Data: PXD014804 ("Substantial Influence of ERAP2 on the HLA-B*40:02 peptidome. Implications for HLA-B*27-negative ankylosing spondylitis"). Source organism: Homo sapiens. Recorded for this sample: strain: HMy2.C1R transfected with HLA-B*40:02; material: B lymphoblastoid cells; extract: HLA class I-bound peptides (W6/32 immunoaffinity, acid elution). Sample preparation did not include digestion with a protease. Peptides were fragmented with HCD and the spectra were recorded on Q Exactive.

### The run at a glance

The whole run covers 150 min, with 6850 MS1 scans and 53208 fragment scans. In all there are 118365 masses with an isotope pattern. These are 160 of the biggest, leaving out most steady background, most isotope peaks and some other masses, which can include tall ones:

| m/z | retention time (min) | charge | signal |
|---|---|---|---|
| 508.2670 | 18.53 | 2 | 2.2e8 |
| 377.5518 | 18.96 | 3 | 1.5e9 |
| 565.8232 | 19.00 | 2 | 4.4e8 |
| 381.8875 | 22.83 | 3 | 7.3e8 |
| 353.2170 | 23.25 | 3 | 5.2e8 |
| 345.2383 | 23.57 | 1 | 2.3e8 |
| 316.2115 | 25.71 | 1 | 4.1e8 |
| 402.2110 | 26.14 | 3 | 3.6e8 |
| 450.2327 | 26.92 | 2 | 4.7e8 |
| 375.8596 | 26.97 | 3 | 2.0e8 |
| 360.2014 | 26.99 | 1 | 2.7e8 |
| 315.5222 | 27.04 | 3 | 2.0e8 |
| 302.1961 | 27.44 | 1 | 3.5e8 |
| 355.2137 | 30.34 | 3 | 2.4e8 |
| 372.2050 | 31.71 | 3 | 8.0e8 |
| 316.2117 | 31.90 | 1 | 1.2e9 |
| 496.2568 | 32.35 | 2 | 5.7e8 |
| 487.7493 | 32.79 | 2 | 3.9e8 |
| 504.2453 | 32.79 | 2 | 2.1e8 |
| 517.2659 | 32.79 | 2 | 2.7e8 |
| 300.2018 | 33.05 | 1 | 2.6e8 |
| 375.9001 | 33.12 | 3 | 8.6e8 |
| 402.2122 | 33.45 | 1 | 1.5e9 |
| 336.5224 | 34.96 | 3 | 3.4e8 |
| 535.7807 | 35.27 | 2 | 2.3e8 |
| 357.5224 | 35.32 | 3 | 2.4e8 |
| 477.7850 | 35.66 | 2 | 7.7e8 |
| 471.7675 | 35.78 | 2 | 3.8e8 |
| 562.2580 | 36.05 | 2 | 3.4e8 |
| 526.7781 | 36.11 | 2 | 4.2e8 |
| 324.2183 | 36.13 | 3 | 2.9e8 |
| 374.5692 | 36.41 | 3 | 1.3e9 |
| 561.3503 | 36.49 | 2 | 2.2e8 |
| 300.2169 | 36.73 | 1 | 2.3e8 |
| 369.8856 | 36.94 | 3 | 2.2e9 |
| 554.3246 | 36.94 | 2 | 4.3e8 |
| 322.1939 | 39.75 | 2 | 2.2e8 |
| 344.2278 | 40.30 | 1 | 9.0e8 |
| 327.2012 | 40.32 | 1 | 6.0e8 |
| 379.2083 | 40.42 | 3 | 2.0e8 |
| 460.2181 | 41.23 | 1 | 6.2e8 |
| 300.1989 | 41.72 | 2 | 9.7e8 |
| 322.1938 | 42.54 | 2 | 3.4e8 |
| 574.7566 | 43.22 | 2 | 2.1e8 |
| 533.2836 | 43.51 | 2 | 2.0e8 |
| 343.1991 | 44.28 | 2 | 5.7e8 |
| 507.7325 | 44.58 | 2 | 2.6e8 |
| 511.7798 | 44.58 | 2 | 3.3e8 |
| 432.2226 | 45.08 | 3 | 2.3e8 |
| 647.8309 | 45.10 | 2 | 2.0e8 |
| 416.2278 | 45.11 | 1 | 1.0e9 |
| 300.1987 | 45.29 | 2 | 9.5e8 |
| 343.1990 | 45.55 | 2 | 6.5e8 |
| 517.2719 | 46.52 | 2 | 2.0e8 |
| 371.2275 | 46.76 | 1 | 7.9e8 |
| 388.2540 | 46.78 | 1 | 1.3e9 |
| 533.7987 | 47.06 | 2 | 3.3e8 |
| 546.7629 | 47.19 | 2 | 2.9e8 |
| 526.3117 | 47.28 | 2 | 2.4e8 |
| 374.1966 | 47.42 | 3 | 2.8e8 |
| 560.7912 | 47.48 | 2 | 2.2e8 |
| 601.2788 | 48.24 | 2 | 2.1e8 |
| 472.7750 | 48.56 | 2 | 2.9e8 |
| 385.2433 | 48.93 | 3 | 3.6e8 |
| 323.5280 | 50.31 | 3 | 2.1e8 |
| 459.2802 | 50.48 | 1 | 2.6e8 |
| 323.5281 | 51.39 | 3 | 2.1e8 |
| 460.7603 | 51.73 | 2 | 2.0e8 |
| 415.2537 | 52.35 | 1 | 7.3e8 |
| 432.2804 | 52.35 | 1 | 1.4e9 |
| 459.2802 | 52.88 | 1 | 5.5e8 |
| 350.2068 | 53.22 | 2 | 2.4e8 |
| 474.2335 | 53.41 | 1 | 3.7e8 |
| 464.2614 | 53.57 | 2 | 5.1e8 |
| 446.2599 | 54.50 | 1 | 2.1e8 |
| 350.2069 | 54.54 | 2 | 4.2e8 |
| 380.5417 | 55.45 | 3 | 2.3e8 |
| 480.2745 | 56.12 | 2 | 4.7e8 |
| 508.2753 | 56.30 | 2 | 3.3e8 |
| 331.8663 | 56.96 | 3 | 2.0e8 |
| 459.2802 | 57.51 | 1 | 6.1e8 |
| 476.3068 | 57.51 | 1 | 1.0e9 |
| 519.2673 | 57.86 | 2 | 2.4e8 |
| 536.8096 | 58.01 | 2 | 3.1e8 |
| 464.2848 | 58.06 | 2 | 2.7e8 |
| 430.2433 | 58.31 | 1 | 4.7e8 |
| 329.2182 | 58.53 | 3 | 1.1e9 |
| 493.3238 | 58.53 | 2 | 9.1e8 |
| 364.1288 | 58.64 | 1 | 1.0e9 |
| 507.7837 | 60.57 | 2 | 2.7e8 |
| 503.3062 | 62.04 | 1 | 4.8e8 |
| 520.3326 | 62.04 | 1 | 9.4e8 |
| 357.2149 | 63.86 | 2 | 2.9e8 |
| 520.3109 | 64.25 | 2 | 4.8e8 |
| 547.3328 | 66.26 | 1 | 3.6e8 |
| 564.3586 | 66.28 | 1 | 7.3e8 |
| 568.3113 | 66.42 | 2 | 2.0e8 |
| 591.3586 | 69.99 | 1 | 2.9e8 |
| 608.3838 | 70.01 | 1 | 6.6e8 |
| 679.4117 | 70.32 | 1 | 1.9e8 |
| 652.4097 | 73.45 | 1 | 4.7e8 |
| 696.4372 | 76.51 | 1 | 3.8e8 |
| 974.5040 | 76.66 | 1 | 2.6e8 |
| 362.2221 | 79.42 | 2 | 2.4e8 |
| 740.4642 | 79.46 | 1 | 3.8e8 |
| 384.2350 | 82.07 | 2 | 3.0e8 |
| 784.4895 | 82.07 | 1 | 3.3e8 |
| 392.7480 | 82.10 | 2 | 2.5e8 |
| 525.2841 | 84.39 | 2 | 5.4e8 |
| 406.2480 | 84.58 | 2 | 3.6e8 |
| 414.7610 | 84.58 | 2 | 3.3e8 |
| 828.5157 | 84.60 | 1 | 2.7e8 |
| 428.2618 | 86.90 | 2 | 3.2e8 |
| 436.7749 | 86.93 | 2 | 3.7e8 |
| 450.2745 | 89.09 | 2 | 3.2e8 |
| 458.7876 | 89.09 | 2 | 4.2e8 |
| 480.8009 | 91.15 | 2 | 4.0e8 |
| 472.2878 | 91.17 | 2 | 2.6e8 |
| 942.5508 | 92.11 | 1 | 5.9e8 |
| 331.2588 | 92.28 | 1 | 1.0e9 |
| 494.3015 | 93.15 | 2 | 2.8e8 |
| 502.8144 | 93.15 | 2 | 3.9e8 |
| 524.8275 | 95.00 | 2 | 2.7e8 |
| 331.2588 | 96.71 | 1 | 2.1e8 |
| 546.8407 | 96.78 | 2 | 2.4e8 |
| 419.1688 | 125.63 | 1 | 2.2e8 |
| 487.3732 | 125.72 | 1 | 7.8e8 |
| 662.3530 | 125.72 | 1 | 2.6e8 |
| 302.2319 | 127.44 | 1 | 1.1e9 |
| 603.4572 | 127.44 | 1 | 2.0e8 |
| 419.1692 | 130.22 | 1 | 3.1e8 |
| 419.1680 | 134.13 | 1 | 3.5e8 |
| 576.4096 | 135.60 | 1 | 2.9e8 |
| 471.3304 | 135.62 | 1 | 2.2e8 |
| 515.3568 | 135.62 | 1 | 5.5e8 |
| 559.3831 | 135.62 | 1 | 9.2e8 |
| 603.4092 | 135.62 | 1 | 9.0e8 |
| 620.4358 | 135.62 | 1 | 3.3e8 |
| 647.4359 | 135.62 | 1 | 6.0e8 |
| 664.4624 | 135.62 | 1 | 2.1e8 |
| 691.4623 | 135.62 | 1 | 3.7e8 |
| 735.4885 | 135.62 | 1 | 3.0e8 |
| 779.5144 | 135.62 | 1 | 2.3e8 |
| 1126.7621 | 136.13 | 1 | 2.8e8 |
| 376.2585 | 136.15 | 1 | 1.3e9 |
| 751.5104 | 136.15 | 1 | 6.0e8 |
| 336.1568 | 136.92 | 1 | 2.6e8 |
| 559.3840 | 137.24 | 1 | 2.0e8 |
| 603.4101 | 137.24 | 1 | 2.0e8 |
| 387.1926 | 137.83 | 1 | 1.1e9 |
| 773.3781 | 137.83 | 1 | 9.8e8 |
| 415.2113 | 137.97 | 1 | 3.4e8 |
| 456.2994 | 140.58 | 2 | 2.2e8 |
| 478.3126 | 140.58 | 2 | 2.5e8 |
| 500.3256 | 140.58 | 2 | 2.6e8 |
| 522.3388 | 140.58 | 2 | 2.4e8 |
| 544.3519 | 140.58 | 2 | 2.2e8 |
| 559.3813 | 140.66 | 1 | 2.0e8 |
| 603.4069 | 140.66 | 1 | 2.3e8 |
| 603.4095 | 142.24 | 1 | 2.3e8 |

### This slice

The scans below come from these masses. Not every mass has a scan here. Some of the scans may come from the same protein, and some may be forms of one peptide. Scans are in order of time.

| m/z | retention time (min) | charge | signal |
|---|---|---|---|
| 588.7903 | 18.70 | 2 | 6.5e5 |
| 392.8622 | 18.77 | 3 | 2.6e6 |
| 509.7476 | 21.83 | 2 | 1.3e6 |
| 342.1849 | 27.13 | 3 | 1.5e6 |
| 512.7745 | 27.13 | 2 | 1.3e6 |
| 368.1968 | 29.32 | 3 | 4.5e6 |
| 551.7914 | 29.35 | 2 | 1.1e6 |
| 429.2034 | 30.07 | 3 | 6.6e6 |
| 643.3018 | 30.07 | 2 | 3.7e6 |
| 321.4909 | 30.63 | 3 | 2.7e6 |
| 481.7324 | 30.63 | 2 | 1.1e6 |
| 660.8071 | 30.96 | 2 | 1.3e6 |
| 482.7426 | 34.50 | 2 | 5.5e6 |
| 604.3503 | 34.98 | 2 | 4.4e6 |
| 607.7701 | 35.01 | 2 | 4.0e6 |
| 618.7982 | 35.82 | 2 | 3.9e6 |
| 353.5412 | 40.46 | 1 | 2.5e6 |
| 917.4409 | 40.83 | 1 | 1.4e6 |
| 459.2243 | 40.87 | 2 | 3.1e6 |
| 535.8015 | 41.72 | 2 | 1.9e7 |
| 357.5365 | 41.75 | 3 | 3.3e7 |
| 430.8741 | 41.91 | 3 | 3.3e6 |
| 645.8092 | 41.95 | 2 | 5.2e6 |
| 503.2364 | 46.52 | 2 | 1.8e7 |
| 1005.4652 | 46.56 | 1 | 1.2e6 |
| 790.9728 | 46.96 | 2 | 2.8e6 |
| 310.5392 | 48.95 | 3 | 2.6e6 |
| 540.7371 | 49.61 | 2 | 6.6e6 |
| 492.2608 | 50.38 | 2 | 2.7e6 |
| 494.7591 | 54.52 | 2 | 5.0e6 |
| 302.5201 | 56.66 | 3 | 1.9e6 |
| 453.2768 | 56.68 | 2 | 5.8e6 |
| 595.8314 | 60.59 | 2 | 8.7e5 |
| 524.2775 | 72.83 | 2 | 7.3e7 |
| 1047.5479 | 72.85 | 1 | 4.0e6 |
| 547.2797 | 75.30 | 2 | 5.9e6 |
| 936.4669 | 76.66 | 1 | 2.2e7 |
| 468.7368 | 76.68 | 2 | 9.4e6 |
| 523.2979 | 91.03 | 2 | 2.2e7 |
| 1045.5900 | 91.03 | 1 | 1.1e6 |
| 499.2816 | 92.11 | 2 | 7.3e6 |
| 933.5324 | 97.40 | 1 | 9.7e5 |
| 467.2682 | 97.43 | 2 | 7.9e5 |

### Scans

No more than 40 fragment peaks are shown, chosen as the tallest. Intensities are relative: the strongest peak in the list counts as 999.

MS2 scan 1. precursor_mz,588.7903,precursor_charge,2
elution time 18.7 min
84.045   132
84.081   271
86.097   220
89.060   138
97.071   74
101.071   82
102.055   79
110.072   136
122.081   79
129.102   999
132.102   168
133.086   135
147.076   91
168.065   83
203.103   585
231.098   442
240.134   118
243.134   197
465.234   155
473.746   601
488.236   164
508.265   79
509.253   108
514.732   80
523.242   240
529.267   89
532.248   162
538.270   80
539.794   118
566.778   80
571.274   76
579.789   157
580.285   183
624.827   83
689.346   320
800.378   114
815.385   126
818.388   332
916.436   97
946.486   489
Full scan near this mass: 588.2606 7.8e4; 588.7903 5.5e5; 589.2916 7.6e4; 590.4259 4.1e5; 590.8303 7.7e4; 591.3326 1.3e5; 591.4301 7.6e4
Proposed sequence: TEKEGKDQEL
Confidence in the match: confident
Source protein: Nuclear mitotic apparatus protein 1 (NUMA1, Q14980)
Peak labels: y8++ at 473.746, a2 at 203.103, y8 at 946.486, b2 at 231.098, y7 at 818.388, y6 at 689.346, imm K-NH3 at 84.081, b9++ at 523.242, imm L/I at 86.097, y2-H2O at 243.134, precursor-NH3++ at 580.285, y1 at 132.102, b4 at 488.236, precursor-H2O++ at 579.789, y8-NH3++ at 465.234, imm E-H2O at 84.045, y7-H2O at 800.378, b8 at 916.436, y9-H2O++ at 529.267, imm Q at 101.071, b9-NH3++ at 514.732, y9++ at 538.270, imm E at 102.055

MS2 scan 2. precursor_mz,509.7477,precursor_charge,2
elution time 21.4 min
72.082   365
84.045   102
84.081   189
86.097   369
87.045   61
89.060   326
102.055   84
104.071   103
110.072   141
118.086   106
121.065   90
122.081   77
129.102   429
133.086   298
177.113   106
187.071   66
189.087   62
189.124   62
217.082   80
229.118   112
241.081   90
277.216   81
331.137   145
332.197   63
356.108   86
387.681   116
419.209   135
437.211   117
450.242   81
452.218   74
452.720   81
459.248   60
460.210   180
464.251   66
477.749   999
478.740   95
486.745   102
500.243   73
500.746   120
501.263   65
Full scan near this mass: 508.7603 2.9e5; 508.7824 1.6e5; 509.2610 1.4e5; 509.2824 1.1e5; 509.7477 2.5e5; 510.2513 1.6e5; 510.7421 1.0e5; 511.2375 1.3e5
Proposed sequence: (pyro)-QEDAKKM(ox)AV
Confidence in the match: confident
Source protein: G/T mismatch-specific thymine DNA glycosylase (TDG, Q13569)
Peak labels: precursor-CH4SO++ at 477.749, imm V at 72.082, imm K-NH3 at 84.081, precursor-H2O++ at 500.746, y1 at 118.086, a1 at 84.045, b2 at 241.081, b3 at 356.108, imm E at 102.055, y4 at 464.251, y6++ at 332.197, y2 at 189.124

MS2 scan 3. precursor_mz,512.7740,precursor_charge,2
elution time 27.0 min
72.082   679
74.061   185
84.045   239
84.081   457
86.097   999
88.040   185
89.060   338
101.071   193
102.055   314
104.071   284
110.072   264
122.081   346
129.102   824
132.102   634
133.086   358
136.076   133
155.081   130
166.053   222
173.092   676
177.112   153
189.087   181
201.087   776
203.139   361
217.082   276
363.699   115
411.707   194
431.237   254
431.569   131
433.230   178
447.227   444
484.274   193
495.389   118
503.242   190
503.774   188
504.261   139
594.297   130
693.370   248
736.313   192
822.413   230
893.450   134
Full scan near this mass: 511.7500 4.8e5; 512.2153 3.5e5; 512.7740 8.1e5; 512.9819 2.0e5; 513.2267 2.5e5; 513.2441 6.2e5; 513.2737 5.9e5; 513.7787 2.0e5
Proposed sequence: AEKHQVEAL
Confidence in the match: fairly confident
Next best: QHKAEVEAI [doubtful]
Different peptides fit this precursor.
Source protein: Transmembrane and coiled-coil domain-containing protein 3 (TMCO3, Q6UWJ1)
Peak labels under the best match: imm L/I at 86.097, b2 at 201.087, imm V at 72.082, a2 at 173.092, y1 at 132.102, imm K-NH3 at 84.081, b8++ at 447.227, y2 at 203.139, imm E at 102.055, imm H at 110.072, b6 at 693.370, imm E-H2O at 84.045, b7 at 822.413, b7++ at 411.707, imm Q at 101.071, precursor-H2O++ at 503.774, precursor-NH3++ at 504.261, b8 at 893.450, b5 at 594.297

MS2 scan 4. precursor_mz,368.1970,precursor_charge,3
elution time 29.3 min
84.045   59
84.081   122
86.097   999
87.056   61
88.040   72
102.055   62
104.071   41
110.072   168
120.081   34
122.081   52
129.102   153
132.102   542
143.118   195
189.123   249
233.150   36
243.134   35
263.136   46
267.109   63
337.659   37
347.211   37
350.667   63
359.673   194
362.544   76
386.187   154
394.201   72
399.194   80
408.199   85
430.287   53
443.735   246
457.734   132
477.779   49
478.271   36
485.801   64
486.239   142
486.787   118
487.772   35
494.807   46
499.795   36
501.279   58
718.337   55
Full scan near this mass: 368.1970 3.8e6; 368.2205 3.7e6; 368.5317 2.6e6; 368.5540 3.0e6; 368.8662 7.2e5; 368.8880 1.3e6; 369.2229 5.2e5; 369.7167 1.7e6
Proposed sequence: HEHRGTPVGL
Confidence in the match: confident
Source protein: U3 small nucleolar ribonucleoprotein protein IMP4 (IMP4, Q96G21)
Peak labels: imm L/I at 86.097, y1 at 132.102, y2 at 189.123, b6++ at 359.673, imm H at 110.072, b9++ at 486.239, b8++ at 457.734, b7++ at 408.199, b7-H2O++ at 399.194, b2 at 267.109, b6-H2O++ at 350.667, imm E at 102.055, imm E-H2O at 84.045, b6 at 718.337

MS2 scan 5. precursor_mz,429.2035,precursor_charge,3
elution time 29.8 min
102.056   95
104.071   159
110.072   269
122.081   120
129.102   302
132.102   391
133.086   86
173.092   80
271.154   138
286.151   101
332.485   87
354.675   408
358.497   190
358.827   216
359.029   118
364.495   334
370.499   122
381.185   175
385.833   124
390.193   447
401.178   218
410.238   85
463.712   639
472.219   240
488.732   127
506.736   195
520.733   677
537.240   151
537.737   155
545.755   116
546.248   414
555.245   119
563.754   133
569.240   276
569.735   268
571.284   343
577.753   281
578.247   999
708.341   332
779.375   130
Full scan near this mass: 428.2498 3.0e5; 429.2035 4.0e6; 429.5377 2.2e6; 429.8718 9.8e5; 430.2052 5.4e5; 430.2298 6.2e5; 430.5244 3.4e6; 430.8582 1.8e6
Proposed sequence: REDAVHAM(ox)NNL
Confidence in the match: confident
Source protein: RNA-binding protein 47 (RBM47, A0AV96)
Peak labels: b9++ at 520.733, b8++ at 463.712, b7++ at 390.193, b6++ at 354.675, y1 at 132.102, b5 at 571.284, b6 at 708.341, b10++ at 577.753, b10-NH3++ at 569.240, imm H at 110.072, b4 at 472.219, b3 at 401.178, b7-H2O++ at 381.185, b7 at 779.375, b2 at 286.151, imm E at 102.056

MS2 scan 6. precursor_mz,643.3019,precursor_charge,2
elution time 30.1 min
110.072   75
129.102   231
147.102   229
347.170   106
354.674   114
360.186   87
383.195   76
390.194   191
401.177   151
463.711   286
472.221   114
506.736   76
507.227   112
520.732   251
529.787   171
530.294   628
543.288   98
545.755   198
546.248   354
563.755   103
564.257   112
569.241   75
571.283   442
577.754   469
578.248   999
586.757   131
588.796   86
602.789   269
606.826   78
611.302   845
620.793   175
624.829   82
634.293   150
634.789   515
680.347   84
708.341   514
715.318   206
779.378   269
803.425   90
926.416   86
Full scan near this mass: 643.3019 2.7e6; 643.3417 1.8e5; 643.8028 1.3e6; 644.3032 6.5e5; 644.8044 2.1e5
Same neutral mass as scan 5, at another charge and at about the same time. The peaks in common include that scan's b5, b6, b6++, b7, b7++, b8++, b9++ and b10++.
Proposed sequence: REDAVHAM(ox)NNL
Confidence in the match: confident
Source protein: RNA-binding protein 47 (RBM47, A0AV96)
Peak labels: precursor-CH4SO++ at 611.302, precursor-NH3++ at 634.789, b6 at 708.341, b10++ at 577.754, b5 at 571.283, b8++ at 463.711, b7 at 779.378, b9++ at 520.732, y6 at 715.318, b7++ at 390.194, b3 at 401.177, precursor-H2O++ at 634.293, b6++ at 354.674, y4 at 507.227, a5 at 543.288, y3 at 360.186, b8 at 926.416, a6 at 680.347, imm H at 110.072, b10-NH3++ at 569.241

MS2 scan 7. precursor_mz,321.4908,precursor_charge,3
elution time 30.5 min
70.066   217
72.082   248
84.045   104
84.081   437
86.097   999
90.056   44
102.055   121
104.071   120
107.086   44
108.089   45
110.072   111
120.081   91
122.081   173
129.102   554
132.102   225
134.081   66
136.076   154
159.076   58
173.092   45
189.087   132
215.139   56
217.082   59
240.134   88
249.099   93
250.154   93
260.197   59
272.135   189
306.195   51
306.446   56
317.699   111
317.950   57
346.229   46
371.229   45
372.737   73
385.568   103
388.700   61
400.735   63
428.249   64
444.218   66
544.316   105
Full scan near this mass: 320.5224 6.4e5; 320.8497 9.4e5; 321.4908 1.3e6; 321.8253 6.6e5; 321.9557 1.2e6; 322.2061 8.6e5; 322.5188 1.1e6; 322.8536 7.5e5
Proposed sequence: GEHYSEKL
Confidence in the match: fairly confident
Source protein: Serine/threonine-protein kinase Nek6 (NEK6, Q9HC98)
Peak labels: imm L/I at 86.097, imm K-NH3 at 84.081, y1 at 132.102, imm Y at 136.076, imm E at 102.055, imm H at 110.072, imm E-H2O at 84.045, y7-H2O++ at 444.218, y6++ at 388.700, y2 at 260.197, a2 at 159.076, y3-H2O at 371.229

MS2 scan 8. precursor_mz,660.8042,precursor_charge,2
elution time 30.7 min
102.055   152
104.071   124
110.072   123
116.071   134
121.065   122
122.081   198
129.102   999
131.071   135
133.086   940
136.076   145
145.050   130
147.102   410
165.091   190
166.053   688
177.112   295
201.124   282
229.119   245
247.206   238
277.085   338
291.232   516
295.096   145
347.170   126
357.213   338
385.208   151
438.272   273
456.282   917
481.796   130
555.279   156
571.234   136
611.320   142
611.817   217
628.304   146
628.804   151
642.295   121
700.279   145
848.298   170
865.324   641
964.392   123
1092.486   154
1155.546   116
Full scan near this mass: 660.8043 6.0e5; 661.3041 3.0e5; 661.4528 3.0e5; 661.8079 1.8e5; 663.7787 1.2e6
Proposed sequence: VEKVPTEENEM(ox)
Confidence in the match: confident
Source protein: Heat shock protein 105 kDa (HSPH1, Q92598)
Peak labels: b4 at 456.282, y1 at 166.053, y7 at 865.324, y2-H2O at 277.085, b3 at 357.213, a2 at 201.124, b4-H2O at 438.272, b2 at 229.119, y7-NH3 at 848.298, y9 at 1092.486, imm E at 102.055, precursor-CH4SO++ at 628.804, y2 at 295.096, internal-PTEENE at 700.279, internal-PTEEN at 571.234, y8 at 964.392, b10 at 1155.546

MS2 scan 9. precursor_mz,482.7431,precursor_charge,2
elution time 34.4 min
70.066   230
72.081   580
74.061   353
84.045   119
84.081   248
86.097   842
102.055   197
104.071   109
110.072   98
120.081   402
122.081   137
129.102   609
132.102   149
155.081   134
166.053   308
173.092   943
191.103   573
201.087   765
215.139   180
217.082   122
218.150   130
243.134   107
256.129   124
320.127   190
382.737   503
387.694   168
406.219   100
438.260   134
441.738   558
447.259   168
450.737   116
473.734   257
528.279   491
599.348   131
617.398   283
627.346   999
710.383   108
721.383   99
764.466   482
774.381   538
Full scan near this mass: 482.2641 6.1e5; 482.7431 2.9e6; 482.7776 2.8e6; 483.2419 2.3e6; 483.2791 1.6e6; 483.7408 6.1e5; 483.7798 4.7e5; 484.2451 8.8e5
Proposed sequence: RELEVM(ox)TA
Confidence in the match: fairly confident
Source protein: Nuclear mitotic apparatus protein 1 (NUMA1, Q14980)
Peak labels: b5 at 627.346, y2-H2O at 173.092, imm L/I at 86.097, imm V at 72.081, y2 at 191.103, b6 at 774.381, b4 at 528.279, imm T at 74.061, precursor-H2O++ at 473.734, imm E at 102.055, y3-H2O at 320.127, internal-EL-CO at 215.139, b6++ at 387.694, a5 at 599.348, b4-NH3++ at 256.129, imm E-H2O at 84.045, b6-CH4SO at 710.383, internal-EL at 243.134

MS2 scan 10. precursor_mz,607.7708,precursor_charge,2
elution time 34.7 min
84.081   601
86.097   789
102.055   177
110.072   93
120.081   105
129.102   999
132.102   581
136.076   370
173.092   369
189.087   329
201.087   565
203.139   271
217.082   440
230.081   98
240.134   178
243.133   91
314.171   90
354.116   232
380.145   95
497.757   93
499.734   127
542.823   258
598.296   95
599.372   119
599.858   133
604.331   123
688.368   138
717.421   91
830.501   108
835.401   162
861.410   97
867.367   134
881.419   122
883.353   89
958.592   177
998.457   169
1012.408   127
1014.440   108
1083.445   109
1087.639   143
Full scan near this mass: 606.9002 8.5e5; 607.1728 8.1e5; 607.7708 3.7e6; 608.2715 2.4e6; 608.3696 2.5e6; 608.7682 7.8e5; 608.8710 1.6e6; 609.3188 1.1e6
Proposed sequence: SEYM(ox)NNKEAL
Confidence in the match: confident
Source protein: Protein Red (IK, Q13123)
Peak labels: imm L/I at 86.097, imm K-NH3 at 84.081, y1 at 132.102, internal-EA at 201.087, b2 at 217.082, imm Y at 136.076, internal-EA-CO at 173.092, a2 at 189.087, y2 at 203.139, imm E at 102.055, y8 at 998.457, y7 at 835.401, y6 at 688.368, b8 at 1012.408, y8++ at 499.734, b9 at 1083.445, b3 at 380.145, y3-H2O at 314.171, b7 at 883.353
Further peaks fit a co-eluting peptide: KEKLLKGESAL (2+, m/z 608.37): y6 at 604.331, y8 at 830.501, y9 at 958.592, y10 at 1087.639

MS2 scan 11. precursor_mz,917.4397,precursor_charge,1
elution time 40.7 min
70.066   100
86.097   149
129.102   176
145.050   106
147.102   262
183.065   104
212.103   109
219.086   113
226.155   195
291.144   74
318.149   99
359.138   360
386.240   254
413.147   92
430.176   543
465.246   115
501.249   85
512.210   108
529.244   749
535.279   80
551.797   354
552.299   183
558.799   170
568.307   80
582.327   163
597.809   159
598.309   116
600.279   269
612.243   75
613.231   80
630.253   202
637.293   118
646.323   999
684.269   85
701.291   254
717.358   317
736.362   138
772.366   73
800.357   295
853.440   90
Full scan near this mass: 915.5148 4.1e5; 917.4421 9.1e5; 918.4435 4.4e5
Proposed sequence: AEAPNM(ox)AVV
Confidence in the match: confident
Source protein: G/T mismatch-specific thymine DNA glycosylase (TDG, Q13569)
Peak labels: y6 at 646.323, internal-PNM(ox)AV at 529.244, internal-APNM(ox) at 430.176, internal-PNM(ox) at 359.138, y7 at 717.358, b8 at 800.357, b7 at 701.291, b6 at 630.253, y6-CH4SO at 582.327, b8-CH4SO at 736.362, b7-CH4SO at 637.293, imm P at 70.066, internal-M(ox)AV at 318.149, precursor-CH4SO at 853.440, b7-NH3 at 684.269, b6-NH3 at 613.231, b6-H2O at 612.243, a8 at 772.366

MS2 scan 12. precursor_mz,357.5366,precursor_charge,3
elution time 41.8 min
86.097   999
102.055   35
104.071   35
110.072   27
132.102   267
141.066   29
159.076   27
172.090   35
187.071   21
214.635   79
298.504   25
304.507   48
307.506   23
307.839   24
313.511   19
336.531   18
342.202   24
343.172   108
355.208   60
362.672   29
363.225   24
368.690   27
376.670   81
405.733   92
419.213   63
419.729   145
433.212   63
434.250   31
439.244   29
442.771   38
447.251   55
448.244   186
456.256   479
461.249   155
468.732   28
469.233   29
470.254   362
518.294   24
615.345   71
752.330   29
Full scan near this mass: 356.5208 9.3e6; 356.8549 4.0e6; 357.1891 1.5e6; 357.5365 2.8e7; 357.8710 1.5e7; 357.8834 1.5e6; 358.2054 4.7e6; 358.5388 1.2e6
Proposed sequence: GERLPRETL
Confidence in the match: confident
Source protein: Trafficking protein particle complex subunit 6A (TRAPPC6A, O75865)
Peak labels: imm L/I at 86.097, b4 at 456.256, b8++ at 470.254, y1 at 132.102, b8-H2O++ at 461.249, b7++ at 419.729, b3 at 343.172, y5 at 615.345, b6++ at 355.208, y7++ at 442.771, b3++ at 172.090, imm E at 102.055, a2 at 159.076, y4 at 518.294, b2 at 187.071

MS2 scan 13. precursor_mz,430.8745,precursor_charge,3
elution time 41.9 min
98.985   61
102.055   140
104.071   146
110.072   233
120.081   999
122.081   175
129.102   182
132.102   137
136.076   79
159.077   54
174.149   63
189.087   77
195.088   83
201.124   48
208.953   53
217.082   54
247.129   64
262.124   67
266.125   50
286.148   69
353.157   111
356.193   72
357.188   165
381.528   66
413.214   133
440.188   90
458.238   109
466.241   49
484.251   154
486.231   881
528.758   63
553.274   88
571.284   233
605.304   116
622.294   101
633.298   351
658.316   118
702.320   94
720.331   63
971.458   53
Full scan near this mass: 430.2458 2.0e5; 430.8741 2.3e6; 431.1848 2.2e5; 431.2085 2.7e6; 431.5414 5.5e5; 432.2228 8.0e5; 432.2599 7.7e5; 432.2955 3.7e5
Proposed sequence: REAEFSSAGHSL
Confidence in the match: confident
Source protein: Centrosomal protein of 85 kDa (CEP85, Q6P2H3)
Peak labels: imm F at 120.081, b4 at 486.231, b5 at 633.298, y6 at 571.284, imm H at 110.072, b3 at 357.188, y5 at 484.251, imm E at 102.055, y1 at 132.102, y4 at 413.214, y7 at 658.316, a5 at 605.304, internal-SAGH at 353.157, a4 at 458.238, b6-H2O at 702.320, y6-H2O at 553.274, internal-GH at 195.088, y3 at 356.193, b2 at 286.148, b6 at 720.331, internal-SA at 159.077, internal-AGH at 266.125, y5-H2O at 466.241, y2-H2O at 201.124

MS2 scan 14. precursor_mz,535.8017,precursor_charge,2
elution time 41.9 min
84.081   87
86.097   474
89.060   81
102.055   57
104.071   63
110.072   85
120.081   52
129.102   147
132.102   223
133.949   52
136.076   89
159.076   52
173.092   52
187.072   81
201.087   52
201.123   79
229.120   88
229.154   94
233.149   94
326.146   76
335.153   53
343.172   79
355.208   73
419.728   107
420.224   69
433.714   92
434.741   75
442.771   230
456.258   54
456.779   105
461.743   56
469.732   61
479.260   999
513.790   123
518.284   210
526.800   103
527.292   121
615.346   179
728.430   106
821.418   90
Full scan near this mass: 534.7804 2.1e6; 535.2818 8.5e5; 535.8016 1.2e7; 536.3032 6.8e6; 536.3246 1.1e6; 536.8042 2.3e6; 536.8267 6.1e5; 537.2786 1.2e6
Same neutral mass as scan 12, at another charge and at about the same time. Shared peaks include scan 12's b3, b4, b6++, b7++, y1, y4, y5 and y7++.
Proposed sequence: GERLPRETL
Confidence in the match: confident
Source protein: Trafficking protein particle complex subunit 6A (TRAPPC6A, O75865)
Peak labels: imm L/I at 86.097, y7++ at 442.771, y1 at 132.102, y4 at 518.284, y5 at 615.346, precursor-NH3++ at 527.292, b7++ at 419.728, y6 at 728.430, precursor-H2O++ at 526.800, y2 at 233.149, b7-NH3 at 821.418, b2 at 187.072, b3 at 343.172, b3-NH3 at 326.146, b6++ at 355.208, imm E at 102.055, b8-NH3++ at 461.743, b4 at 456.258, a2 at 159.076

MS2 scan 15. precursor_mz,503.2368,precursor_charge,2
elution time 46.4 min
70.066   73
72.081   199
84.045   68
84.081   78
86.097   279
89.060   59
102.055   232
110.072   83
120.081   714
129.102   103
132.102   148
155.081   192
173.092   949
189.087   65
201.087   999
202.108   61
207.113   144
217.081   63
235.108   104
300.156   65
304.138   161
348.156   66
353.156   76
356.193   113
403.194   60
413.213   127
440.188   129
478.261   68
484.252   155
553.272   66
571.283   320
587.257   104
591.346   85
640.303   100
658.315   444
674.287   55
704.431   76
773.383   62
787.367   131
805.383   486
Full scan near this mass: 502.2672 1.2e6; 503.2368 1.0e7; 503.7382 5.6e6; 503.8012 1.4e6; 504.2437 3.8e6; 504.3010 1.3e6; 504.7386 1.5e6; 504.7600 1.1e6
Compared with scan 13, this peptide measures about 285.14 Da lighter. The peaks in common include that scan's y1, y3, y4, y5, y6 and y7. Shifted by that mass: that scan's b4 to 201.087 (b2 here), b5 to 348.156 (b3 here).
Proposed sequence: AEFSSAGHSL
Confidence in the match: confident
Source protein: Centrosomal protein of 85 kDa (CEP85, Q6P2H3)
Peak labels: b2 at 201.087, a2 at 173.092, imm F at 120.081, y8 at 805.383, y7 at 658.315, y6 at 571.283, imm L/I at 86.097, imm E at 102.055, y5 at 484.252, y1 at 132.102, internal-FS-CO at 207.113, y8-H2O at 787.367, y4 at 413.213, y3 at 356.193, internal-FS at 235.108, y7-H2O at 640.303, imm H at 110.072, internal-SAGH at 353.156, imm E-H2O at 84.045, b3 at 348.156, y6-H2O at 553.272, y8++ at 403.194

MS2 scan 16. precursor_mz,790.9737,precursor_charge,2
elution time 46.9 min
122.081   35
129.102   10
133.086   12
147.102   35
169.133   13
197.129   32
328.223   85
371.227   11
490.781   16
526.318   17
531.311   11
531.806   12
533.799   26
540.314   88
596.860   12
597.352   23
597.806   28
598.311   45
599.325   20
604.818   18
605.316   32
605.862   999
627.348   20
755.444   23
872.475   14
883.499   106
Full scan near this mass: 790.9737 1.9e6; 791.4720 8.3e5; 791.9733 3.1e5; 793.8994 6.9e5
Proposed sequence: unknown

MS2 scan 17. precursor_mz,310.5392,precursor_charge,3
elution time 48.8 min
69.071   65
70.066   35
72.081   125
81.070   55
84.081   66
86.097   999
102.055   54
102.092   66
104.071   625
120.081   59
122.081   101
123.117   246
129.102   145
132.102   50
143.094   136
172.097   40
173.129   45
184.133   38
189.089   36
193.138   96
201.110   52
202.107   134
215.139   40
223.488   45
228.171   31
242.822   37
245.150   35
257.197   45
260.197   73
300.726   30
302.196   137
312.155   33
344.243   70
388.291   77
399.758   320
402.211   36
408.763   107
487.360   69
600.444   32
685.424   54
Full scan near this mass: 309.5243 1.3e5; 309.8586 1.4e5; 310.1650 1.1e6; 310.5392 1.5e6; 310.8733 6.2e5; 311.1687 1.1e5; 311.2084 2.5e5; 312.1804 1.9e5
Proposed sequence: IESLVKKL
Confidence in the match: fairly confident
Next best: LTDIKVKL [doubtful]
Different peptides fit this precursor.
Source protein: Mothers against decapentaplegic homolog 4 (SMAD4, Q13485)
Peak labels under the best match: imm L/I at 86.097, b7++ at 399.758, imm V at 72.081, y7++ at 408.763, y3 at 388.291, y2 at 260.197, y6++ at 344.243, y4 at 487.360, imm K-NH3 at 84.081, imm E at 102.055, y1 at 132.102, internal-KK at 257.197, a2 at 215.139, b3-H2O at 312.155, y5 at 600.444, internal-VK at 228.171, y5++ at 300.726

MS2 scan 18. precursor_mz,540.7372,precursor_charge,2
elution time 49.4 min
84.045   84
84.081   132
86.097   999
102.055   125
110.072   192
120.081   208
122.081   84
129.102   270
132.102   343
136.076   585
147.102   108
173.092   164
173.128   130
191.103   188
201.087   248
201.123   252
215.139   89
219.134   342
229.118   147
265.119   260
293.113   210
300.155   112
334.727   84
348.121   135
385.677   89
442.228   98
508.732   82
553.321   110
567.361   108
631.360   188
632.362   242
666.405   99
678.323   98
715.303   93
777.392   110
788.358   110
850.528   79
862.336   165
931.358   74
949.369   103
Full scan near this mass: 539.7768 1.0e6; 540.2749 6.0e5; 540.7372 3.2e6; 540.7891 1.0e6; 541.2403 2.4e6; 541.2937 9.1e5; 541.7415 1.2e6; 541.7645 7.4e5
Proposed sequence: unidentified

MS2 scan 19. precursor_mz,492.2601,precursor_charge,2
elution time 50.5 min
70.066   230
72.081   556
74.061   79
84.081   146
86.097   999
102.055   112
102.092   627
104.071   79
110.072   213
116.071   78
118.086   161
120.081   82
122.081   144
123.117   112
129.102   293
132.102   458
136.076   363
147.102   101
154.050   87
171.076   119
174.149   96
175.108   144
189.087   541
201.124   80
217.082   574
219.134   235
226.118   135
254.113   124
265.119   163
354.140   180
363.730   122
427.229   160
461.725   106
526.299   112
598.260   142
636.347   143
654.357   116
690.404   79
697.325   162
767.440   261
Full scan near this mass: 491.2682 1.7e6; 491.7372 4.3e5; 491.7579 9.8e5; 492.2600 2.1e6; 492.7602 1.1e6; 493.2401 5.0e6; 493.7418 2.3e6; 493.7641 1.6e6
Proposed sequence: SELQVHSAL
Confidence in the match: confident
Source protein: Centrosomal protein of 85 kDa (CEP85, Q6P2H3)
Peak labels: imm L/I at 86.097, b2 at 217.082, imm V at 72.081, a2 at 189.087, y1 at 132.102, y7 at 767.440, imm H at 110.072, y4 at 427.229, y6-H2O at 636.347, y6 at 654.357, y5 at 526.299, imm E at 102.055

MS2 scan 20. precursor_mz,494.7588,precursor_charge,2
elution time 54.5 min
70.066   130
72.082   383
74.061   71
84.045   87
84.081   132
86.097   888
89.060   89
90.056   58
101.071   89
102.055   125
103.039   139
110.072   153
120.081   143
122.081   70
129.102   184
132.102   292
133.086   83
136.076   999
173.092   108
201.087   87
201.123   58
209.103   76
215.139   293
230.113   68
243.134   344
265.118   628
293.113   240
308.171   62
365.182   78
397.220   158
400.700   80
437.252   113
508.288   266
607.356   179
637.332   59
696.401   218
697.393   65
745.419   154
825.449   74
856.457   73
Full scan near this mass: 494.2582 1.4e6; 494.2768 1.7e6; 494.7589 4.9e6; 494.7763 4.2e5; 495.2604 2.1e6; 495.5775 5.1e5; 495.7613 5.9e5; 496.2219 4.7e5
Proposed sequence: YESLVHAVA
Confidence in the match: confident
Source protein: Peroxisomal membrane protein PMP34 (SLC25A17, O43808)
Peak labels: imm Y at 136.076, imm L/I at 86.097, a2 at 265.118, imm V at 72.082, b2 at 293.113, y7 at 696.401, y4 at 397.220, imm H at 110.072, imm E at 102.055, internal-SLVH at 437.252, imm E-H2O at 84.045, b7++ at 400.700, b6++ at 365.182, internal-HA at 209.103, y8 at 825.449, internal-VHA at 308.171, y1 at 90.056, internal-SL at 201.123

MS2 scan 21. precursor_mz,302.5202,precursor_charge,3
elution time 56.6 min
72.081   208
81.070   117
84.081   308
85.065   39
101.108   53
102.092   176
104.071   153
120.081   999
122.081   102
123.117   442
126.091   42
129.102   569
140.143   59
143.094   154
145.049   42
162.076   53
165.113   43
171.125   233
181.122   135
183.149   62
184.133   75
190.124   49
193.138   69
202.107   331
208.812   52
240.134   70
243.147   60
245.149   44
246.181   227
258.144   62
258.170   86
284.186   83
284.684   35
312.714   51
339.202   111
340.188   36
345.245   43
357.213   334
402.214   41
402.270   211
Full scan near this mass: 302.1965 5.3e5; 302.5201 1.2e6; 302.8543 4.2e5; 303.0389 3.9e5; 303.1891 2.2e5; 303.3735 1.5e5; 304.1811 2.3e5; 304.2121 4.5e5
Proposed sequence: KEVFGVKV
Confidence in the match: confident
Source protein: G/T mismatch-specific thymine DNA glycosylase (TDG, Q13569)
Peak labels: imm F at 120.081, b3 at 357.213, imm K-NH3 at 84.081, y2 at 246.181, y4 at 402.270, imm V at 72.081, b3-H2O at 339.202, b2-H2O at 240.134, b2 at 258.144, a1 at 101.108, y3 at 345.245, b3-NH3 at 340.188

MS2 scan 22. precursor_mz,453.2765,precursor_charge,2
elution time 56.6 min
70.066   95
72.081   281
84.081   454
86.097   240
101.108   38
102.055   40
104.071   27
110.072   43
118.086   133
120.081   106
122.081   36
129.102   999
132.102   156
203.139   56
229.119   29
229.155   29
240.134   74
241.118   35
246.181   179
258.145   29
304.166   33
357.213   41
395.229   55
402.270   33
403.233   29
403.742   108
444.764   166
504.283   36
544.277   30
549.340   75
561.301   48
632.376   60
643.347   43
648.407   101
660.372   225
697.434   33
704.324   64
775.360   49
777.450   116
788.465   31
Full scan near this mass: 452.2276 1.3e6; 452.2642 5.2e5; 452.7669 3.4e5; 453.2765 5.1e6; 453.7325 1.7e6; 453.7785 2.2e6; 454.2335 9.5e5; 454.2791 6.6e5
Same neutral mass as scan 21, at another charge and at about the same time. Shared peaks include that scan's b2, b3, y2 and y4.
Proposed sequence: KEVFGVKV
Confidence in the match: confident
Source protein: G/T mismatch-specific thymine DNA glycosylase (TDG, Q13569)
Peak labels: imm K-NH3 at 84.081, imm V at 72.081, b6 at 660.372, y2 at 246.181, precursor-NH3++ at 444.764, y1 at 118.086, y7 at 777.450, imm F at 120.081, y6 at 648.407, y5 at 549.340, b2-H2O at 240.134, a6 at 632.376, b5 at 561.301, b6-NH3 at 643.347, b3 at 357.213, imm E at 102.055, a1 at 101.108, b4 at 504.283, b2-NH3 at 241.118, internal-VFG at 304.166, y4 at 402.270, b7 at 788.465, b5-NH3 at 544.277, internal-VFGV at 403.233, b2 at 258.145, y2-NH3 at 229.155, internal-EV at 229.119

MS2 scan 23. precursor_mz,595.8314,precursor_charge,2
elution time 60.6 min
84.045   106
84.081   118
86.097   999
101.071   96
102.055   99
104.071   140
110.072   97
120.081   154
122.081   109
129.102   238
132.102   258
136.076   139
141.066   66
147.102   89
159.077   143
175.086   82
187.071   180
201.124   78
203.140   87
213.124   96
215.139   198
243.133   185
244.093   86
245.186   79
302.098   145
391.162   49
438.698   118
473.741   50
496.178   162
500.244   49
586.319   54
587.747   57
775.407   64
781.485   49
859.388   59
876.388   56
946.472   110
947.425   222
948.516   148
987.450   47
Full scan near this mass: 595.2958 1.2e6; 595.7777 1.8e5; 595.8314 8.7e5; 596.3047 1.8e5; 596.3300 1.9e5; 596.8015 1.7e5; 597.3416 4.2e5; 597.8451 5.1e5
Proposed sequence: LEYQRQQLL
Confidence in the match: fairly confident
Source protein: SWI/SNF complex subunit SMARCC2 (SMARCC2, Q8TAQ2)
Peak labels: imm L/I at 86.097, y1 at 132.102, a2 at 215.139, b2 at 243.133, y7 at 948.516, imm Y at 136.076, b7 at 946.472, imm E-H2O at 84.045, imm E at 102.055, imm Q at 101.071, y2 at 245.186, b7++ at 473.741

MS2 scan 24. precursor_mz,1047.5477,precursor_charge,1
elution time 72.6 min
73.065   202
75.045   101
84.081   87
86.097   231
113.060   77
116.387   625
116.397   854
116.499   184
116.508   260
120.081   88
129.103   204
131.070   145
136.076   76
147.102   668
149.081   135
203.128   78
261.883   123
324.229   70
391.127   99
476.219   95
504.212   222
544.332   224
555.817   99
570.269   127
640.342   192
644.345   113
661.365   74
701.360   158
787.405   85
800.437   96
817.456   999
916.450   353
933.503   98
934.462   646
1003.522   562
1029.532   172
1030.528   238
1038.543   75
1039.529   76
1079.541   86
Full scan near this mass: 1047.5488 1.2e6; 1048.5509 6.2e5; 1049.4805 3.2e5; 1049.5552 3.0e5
Proposed sequence: TEVGPRFEL
Confidence in the match: confident
Source protein: U3 small nucleolar ribonucleoprotein protein IMP4 (IMP4, Q96G21)
Peak labels: y7 at 817.456, b8 at 916.450, precursor-NH3 at 1030.528, imm L/I at 86.097, b6 at 640.342, precursor-H2O at 1029.532, y6-NH3 at 701.360, y5-NH3 at 644.345, y7-NH3 at 800.437, imm F at 120.081, b7 at 787.405, y5 at 661.365

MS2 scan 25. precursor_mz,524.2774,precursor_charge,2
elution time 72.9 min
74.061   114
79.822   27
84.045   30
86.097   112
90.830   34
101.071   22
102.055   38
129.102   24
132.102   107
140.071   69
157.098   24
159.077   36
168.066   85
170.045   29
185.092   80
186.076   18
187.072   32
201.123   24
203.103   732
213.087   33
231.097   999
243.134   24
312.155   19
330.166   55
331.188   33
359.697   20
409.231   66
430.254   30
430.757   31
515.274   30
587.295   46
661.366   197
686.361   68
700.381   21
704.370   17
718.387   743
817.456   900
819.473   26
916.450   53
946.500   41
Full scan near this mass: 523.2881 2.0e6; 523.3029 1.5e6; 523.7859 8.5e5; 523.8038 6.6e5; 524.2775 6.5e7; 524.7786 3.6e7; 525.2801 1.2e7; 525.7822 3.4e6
Same neutral mass as scan 24, in a different charge state and at about the same time. Shared peaks include that scan's b8, y5 and y7.
Proposed sequence: TEVGPRFEL
Confidence in the match: confident
Source protein: U3 small nucleolar ribonucleoprotein protein IMP4 (IMP4, Q96G21)
Peak labels: b2 at 231.097, y7 at 817.456, y6 at 718.387, a2 at 203.103, y5 at 661.366, a1 at 74.061, imm L/I at 86.097, y1 at 132.102, y7++ at 409.231, b3 at 330.166, b8 at 916.450, y8 at 946.500, imm E at 102.055, b2-H2O at 213.087, y5++ at 331.188, precursor-H2O++ at 515.274, imm E-H2O at 84.045, internal-VG at 157.098, internal-VG-CO at 129.102, y2-H2O at 243.134, y6-H2O at 700.381, y6++ at 359.697, b3-H2O at 312.155

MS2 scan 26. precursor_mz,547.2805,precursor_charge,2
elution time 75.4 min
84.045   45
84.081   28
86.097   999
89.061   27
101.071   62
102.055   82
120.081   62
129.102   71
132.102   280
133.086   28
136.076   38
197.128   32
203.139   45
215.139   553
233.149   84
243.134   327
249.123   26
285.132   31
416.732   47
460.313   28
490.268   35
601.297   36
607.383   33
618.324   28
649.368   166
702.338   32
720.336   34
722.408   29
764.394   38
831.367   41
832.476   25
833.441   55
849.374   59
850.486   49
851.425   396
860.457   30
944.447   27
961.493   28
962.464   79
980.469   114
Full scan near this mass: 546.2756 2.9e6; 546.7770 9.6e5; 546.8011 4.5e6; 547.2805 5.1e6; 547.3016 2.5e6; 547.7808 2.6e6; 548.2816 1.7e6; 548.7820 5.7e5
Proposed sequence: LESDFRDVL
Confidence in the match: confident
Source protein: Conserved oligomeric Golgi complex subunit 4 (COG4, Q9H9E3)
Peak labels: imm L/I at 86.097, a2 at 215.139, y7 at 851.425, b2 at 243.134, y1 at 132.102, y5 at 649.368, y8 at 980.469, imm E at 102.055, b8 at 962.464, imm F at 120.081, imm E-H2O at 84.045, y6 at 764.394, b8-H2O at 944.447
Further peaks fit a co-eluting peptide: LEQDFKVTL (2+, m/z 546.80): y2 at 233.149, y4 at 460.313, y5 at 607.383, y6 at 722.408, b7 at 860.457

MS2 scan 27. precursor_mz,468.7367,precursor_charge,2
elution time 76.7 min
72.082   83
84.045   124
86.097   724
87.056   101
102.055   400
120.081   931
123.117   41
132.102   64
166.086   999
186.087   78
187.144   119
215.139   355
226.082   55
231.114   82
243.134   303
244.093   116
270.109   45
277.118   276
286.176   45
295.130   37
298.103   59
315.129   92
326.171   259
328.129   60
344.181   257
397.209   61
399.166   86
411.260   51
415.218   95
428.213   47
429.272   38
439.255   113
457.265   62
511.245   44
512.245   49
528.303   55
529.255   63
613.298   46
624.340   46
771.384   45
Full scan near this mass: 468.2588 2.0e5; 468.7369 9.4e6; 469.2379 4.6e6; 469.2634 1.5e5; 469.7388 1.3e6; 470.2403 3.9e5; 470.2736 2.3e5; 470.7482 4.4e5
Proposed sequence: IETIANEF
Confidence in the match: confident
Source protein: Heat shock protein 105 kDa (HSPH1, Q92598)
Peak labels: y1 at 166.086, imm F at 120.081, imm L/I at 86.097, imm E at 102.055, a2 at 215.139, b2 at 243.134, y2-H2O at 277.118, b3-H2O at 326.171, b3 at 344.181, imm E-H2O at 84.045, internal-NE at 244.093, b4-H2O at 439.255, imm N at 87.056, internal-ETIA at 415.218, internal-ANE at 315.129, internal-AN at 186.087, b4 at 457.265, internal-NE-H2O at 226.082, b5 at 528.303, internal-IANE at 428.213, b6-H2O at 624.340, internal-TIA at 286.176, b7 at 771.384, a4 at 429.272, y2 at 295.130

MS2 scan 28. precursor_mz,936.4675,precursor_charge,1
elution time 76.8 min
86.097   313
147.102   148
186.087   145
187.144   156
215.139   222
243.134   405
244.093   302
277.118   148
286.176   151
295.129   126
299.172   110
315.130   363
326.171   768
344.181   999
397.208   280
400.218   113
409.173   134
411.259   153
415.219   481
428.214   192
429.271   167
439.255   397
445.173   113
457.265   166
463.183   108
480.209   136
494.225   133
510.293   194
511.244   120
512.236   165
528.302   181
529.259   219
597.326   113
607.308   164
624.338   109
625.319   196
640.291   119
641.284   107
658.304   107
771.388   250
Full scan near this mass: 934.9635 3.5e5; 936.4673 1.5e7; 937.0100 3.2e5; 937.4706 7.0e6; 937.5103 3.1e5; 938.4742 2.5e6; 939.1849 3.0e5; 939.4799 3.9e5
Same neutral mass as scan 27, at another charge and at about the same time. Recurring here: that scan's b2, b3, b4, b5, b7 and y2.
Proposed sequence: IETIANEF
Confidence in the match: confident
Source protein: Heat shock protein 105 kDa (HSPH1, Q92598)
Peak labels: b3 at 344.181, internal-ETIA at 415.219, b2 at 243.134, b4-H2O at 439.255, internal-ANE at 315.130, imm L/I at 86.097, internal-NE at 244.093, b7 at 771.388, a2 at 215.139, b6-NH3 at 625.319, b5-H2O at 510.293, internal-IANE at 428.214, b5 at 528.302, a4 at 429.271, b4 at 457.265, internal-TIA at 286.176, y2-H2O at 277.118, internal-AN at 186.087, y4 at 480.209, y3 at 409.173, y2 at 295.129, internal-TIAN at 400.218, internal-IAN at 299.172, b6-H2O at 624.338, y4-NH3 at 463.183

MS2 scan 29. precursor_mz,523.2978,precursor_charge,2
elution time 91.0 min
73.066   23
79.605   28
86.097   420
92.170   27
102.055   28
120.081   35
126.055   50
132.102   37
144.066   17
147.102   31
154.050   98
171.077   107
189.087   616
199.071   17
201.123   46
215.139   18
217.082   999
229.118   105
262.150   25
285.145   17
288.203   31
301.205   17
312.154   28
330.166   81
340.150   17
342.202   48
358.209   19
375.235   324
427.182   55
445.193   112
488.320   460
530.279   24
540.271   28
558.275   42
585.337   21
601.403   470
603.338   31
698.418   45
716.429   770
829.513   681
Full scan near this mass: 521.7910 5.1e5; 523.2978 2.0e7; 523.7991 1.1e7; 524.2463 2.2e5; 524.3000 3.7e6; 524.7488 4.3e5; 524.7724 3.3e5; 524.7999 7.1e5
Proposed sequence: SELDLISRL
Confidence in the match: confident
Source protein: C-1-tetrahydrofolate synthase, cytoplasmic (MTHFD1, P11586)
Peak labels: b2 at 217.082, y6 at 716.429, y7 at 829.513, a2 at 189.087, y5 at 601.403, y4 at 488.320, imm L/I at 86.097, y3 at 375.235, b4 at 445.193, internal-LD at 229.118, b3 at 330.166, b4-H2O at 427.182, internal-LDL at 342.202, internal-IS at 201.123, y6-H2O at 698.418, b5 at 558.275, y1 at 132.102, y2 at 288.203, imm E at 102.055, b5-H2O at 540.271, b3-H2O at 312.154, a5 at 530.279, y3-NH3 at 358.209, y5++ at 301.205, b2-H2O at 199.071

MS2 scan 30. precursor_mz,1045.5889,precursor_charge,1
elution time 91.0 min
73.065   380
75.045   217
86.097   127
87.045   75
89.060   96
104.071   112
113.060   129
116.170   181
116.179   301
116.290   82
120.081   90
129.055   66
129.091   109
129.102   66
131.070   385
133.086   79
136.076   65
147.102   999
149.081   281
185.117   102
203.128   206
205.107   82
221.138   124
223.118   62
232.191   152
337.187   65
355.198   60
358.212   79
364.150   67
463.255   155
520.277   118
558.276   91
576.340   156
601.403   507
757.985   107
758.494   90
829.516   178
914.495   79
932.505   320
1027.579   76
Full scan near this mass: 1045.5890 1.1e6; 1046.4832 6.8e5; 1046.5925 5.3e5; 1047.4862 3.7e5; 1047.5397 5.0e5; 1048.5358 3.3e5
Same neutral mass as scan 29, at another charge and at about the same time. Shared peaks include that scan's b5, y5 and y7.
Proposed sequence: SELDLISRL
Confidence in the match: fairly confident
Source protein: C-1-tetrahydrofolate synthase, cytoplasmic (MTHFD1, P11586)
Peak labels: y5 at 601.403, y7 at 829.516, imm L/I at 86.097, b5 at 558.276, b8 at 914.495, precursor-H2O at 1027.579

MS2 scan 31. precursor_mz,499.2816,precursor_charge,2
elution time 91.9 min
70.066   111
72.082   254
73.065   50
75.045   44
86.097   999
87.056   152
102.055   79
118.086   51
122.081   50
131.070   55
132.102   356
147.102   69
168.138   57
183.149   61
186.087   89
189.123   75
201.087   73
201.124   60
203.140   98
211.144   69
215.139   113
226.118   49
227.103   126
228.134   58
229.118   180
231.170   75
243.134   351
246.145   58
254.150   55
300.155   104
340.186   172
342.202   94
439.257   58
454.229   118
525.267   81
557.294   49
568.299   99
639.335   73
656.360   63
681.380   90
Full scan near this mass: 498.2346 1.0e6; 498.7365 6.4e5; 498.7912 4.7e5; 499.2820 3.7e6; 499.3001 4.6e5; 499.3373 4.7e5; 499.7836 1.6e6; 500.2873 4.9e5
Proposed sequence: VELPIEANL
Confidence in the match: tentative
Next best: LEVPEINAL [tentative]
Different peptides fit this precursor.
Source protein: Heat shock protein 105 kDa (HSPH1, Q92598), if the peptide is right
Peak labels under the best match: imm L/I at 86.097, y1 at 132.102, internal-EL at 243.134, imm V at 72.082, b2 at 229.118, internal-ELP at 340.186, imm N at 87.056, internal-EL-CO at 215.139, imm P at 70.066, y3-NH3 at 300.155, b3 at 342.202, b6 at 681.380, internal-AN at 186.087, internal-PIEAN at 525.267, imm E at 102.055, internal-EA at 201.087, y6-NH3 at 639.335, internal-LP at 211.144, y6 at 656.360, internal-LP-CO at 183.149, a2 at 201.124, y2 at 246.145, y2-H2O at 228.134, b4 at 439.257

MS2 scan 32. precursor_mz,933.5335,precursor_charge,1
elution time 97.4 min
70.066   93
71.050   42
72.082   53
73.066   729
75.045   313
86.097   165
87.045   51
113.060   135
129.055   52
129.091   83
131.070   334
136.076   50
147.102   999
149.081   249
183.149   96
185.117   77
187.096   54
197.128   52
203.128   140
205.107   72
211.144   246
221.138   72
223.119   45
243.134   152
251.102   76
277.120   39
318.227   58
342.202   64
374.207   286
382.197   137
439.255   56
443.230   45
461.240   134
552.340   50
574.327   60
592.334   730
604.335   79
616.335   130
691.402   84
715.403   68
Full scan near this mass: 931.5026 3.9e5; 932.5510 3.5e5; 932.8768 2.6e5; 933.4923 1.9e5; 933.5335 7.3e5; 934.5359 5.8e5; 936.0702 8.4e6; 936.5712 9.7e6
Proposed sequence: IEVPLYSL
Confidence in the match: confident
Source protein: Heat shock protein 105 kDa (HSPH1, Q92598)
Peak labels: y5 at 592.334, internal-PLY at 374.207, imm L/I at 86.097, b2 at 243.134, y3 at 382.197, internal-PLYS at 461.240, imm P at 70.066, y6 at 691.402, b6 at 715.403, b3 at 342.202, y5-H2O at 574.327, b4 at 439.255, imm V at 72.082, b5 at 552.340, imm Y at 136.076

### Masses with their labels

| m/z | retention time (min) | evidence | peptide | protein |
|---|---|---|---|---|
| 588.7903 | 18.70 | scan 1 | TEKEGKDQEL | NUMA1 |
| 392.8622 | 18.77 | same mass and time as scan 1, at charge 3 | TEKEGKDQEL | NUMA1 |
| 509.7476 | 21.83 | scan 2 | (pyro)-QEDAKKM(ox)AV | TDG |
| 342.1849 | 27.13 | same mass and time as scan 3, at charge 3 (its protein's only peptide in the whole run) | AEKHQVEAL | TMCO3 (rests on one peptide) |
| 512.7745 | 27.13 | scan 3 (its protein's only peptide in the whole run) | AEKHQVEAL | TMCO3 (rests on one peptide) |
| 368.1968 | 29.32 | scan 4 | HEHRGTPVGL | IMP4 |
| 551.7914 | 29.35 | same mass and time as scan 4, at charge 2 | HEHRGTPVGL | IMP4 |
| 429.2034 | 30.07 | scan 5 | REDAVHAM(ox)NNL | RBM47 |
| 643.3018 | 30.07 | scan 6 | REDAVHAM(ox)NNL | RBM47 |
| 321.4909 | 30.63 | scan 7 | GEHYSEKL | NEK6 |
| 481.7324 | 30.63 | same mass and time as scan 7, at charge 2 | GEHYSEKL | NEK6 |
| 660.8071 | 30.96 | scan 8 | VEKVPTEENEM(ox) | HSPH1 |
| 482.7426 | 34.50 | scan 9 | RELEVM(ox)TA | NUMA1 |
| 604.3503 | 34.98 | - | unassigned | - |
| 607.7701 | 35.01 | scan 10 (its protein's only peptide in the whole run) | SEYM(ox)NNKEAL | IK (rests on one peptide) |
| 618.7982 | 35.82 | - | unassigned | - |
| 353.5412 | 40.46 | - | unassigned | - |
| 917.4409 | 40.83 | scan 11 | AEAPNM(ox)AVV | TDG |
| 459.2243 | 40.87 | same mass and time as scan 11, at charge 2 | AEAPNM(ox)AVV | TDG |
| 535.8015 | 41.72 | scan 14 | GERLPRETL | TRAPPC6A |
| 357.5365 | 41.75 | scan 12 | GERLPRETL | TRAPPC6A |
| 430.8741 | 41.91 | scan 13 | REAEFSSAGHSL | CEP85 |
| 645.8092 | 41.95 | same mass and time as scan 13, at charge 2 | REAEFSSAGHSL | CEP85 |
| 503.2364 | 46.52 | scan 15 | AEFSSAGHSL | CEP85 |
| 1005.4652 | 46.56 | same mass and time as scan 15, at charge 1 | AEFSSAGHSL | CEP85 |
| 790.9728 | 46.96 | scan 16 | unassigned | - |
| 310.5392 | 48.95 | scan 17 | IESLVKKL | SMAD4 |
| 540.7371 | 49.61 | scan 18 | unassigned | - |
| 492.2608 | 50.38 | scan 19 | SELQVHSAL | CEP85 |
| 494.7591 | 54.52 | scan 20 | YESLVHAVA | SLC25A17 |
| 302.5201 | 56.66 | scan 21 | KEVFGVKV | TDG |
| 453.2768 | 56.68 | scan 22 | KEVFGVKV | TDG |
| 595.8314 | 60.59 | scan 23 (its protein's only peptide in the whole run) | LEYQRQQLL | SMARCC2 (rests on one peptide) |
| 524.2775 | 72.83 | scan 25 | TEVGPRFEL | IMP4 |
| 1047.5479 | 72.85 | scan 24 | TEVGPRFEL | IMP4 |
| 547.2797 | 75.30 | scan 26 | LESDFRDVL | COG4 |
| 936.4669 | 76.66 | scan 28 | IETIANEF | HSPH1 |
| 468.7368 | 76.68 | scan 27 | IETIANEF | HSPH1 |
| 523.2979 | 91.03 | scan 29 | SELDLISRL | MTHFD1 |
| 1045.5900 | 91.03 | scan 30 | SELDLISRL | MTHFD1 |
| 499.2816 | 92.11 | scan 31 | VELPIEANL (uncertain) | HSPH1, if the peptide is right |
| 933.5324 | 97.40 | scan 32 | IEVPLYSL | HSPH1 |
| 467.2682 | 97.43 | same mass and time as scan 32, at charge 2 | IEVPLYSL | HSPH1 |

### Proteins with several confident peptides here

- Scans 1 and 9: 2 peptides of Nuclear mitotic apparatus protein 1 (NUMA1, Q14980). These scans cover residues 1057-1066 and 1503-1510 of its 2115 residues.
- Scans 2, 11, 21 and 22: 3 peptides of G/T mismatch-specific thymine DNA glycosylase (TDG, Q13569). These scans cover residues 27-35, 240-247 and 321-329 of its 410 residues.
- Scans 4, 24 and 25: 2 peptides of U3 small nucleolar ribonucleoprotein protein IMP4 (IMP4, Q96G21). These scans cover residues 140-149 and 245-253 of its 291 residues.
- Scans 8, 27, 28 and 32: 3 peptides of Heat shock protein 105 kDa (HSPH1, Q92598). These scans cover residues 23-30, 317-324 and 498-508 of its 858 residues. Scan 31 may belong here too.
- Scans 13, 15 and 19: 3 peptides of Centrosomal protein of 85 kDa (CEP85, Q6P2H3). These scans cover residues 361-369 and 540-551 of its 762 residues.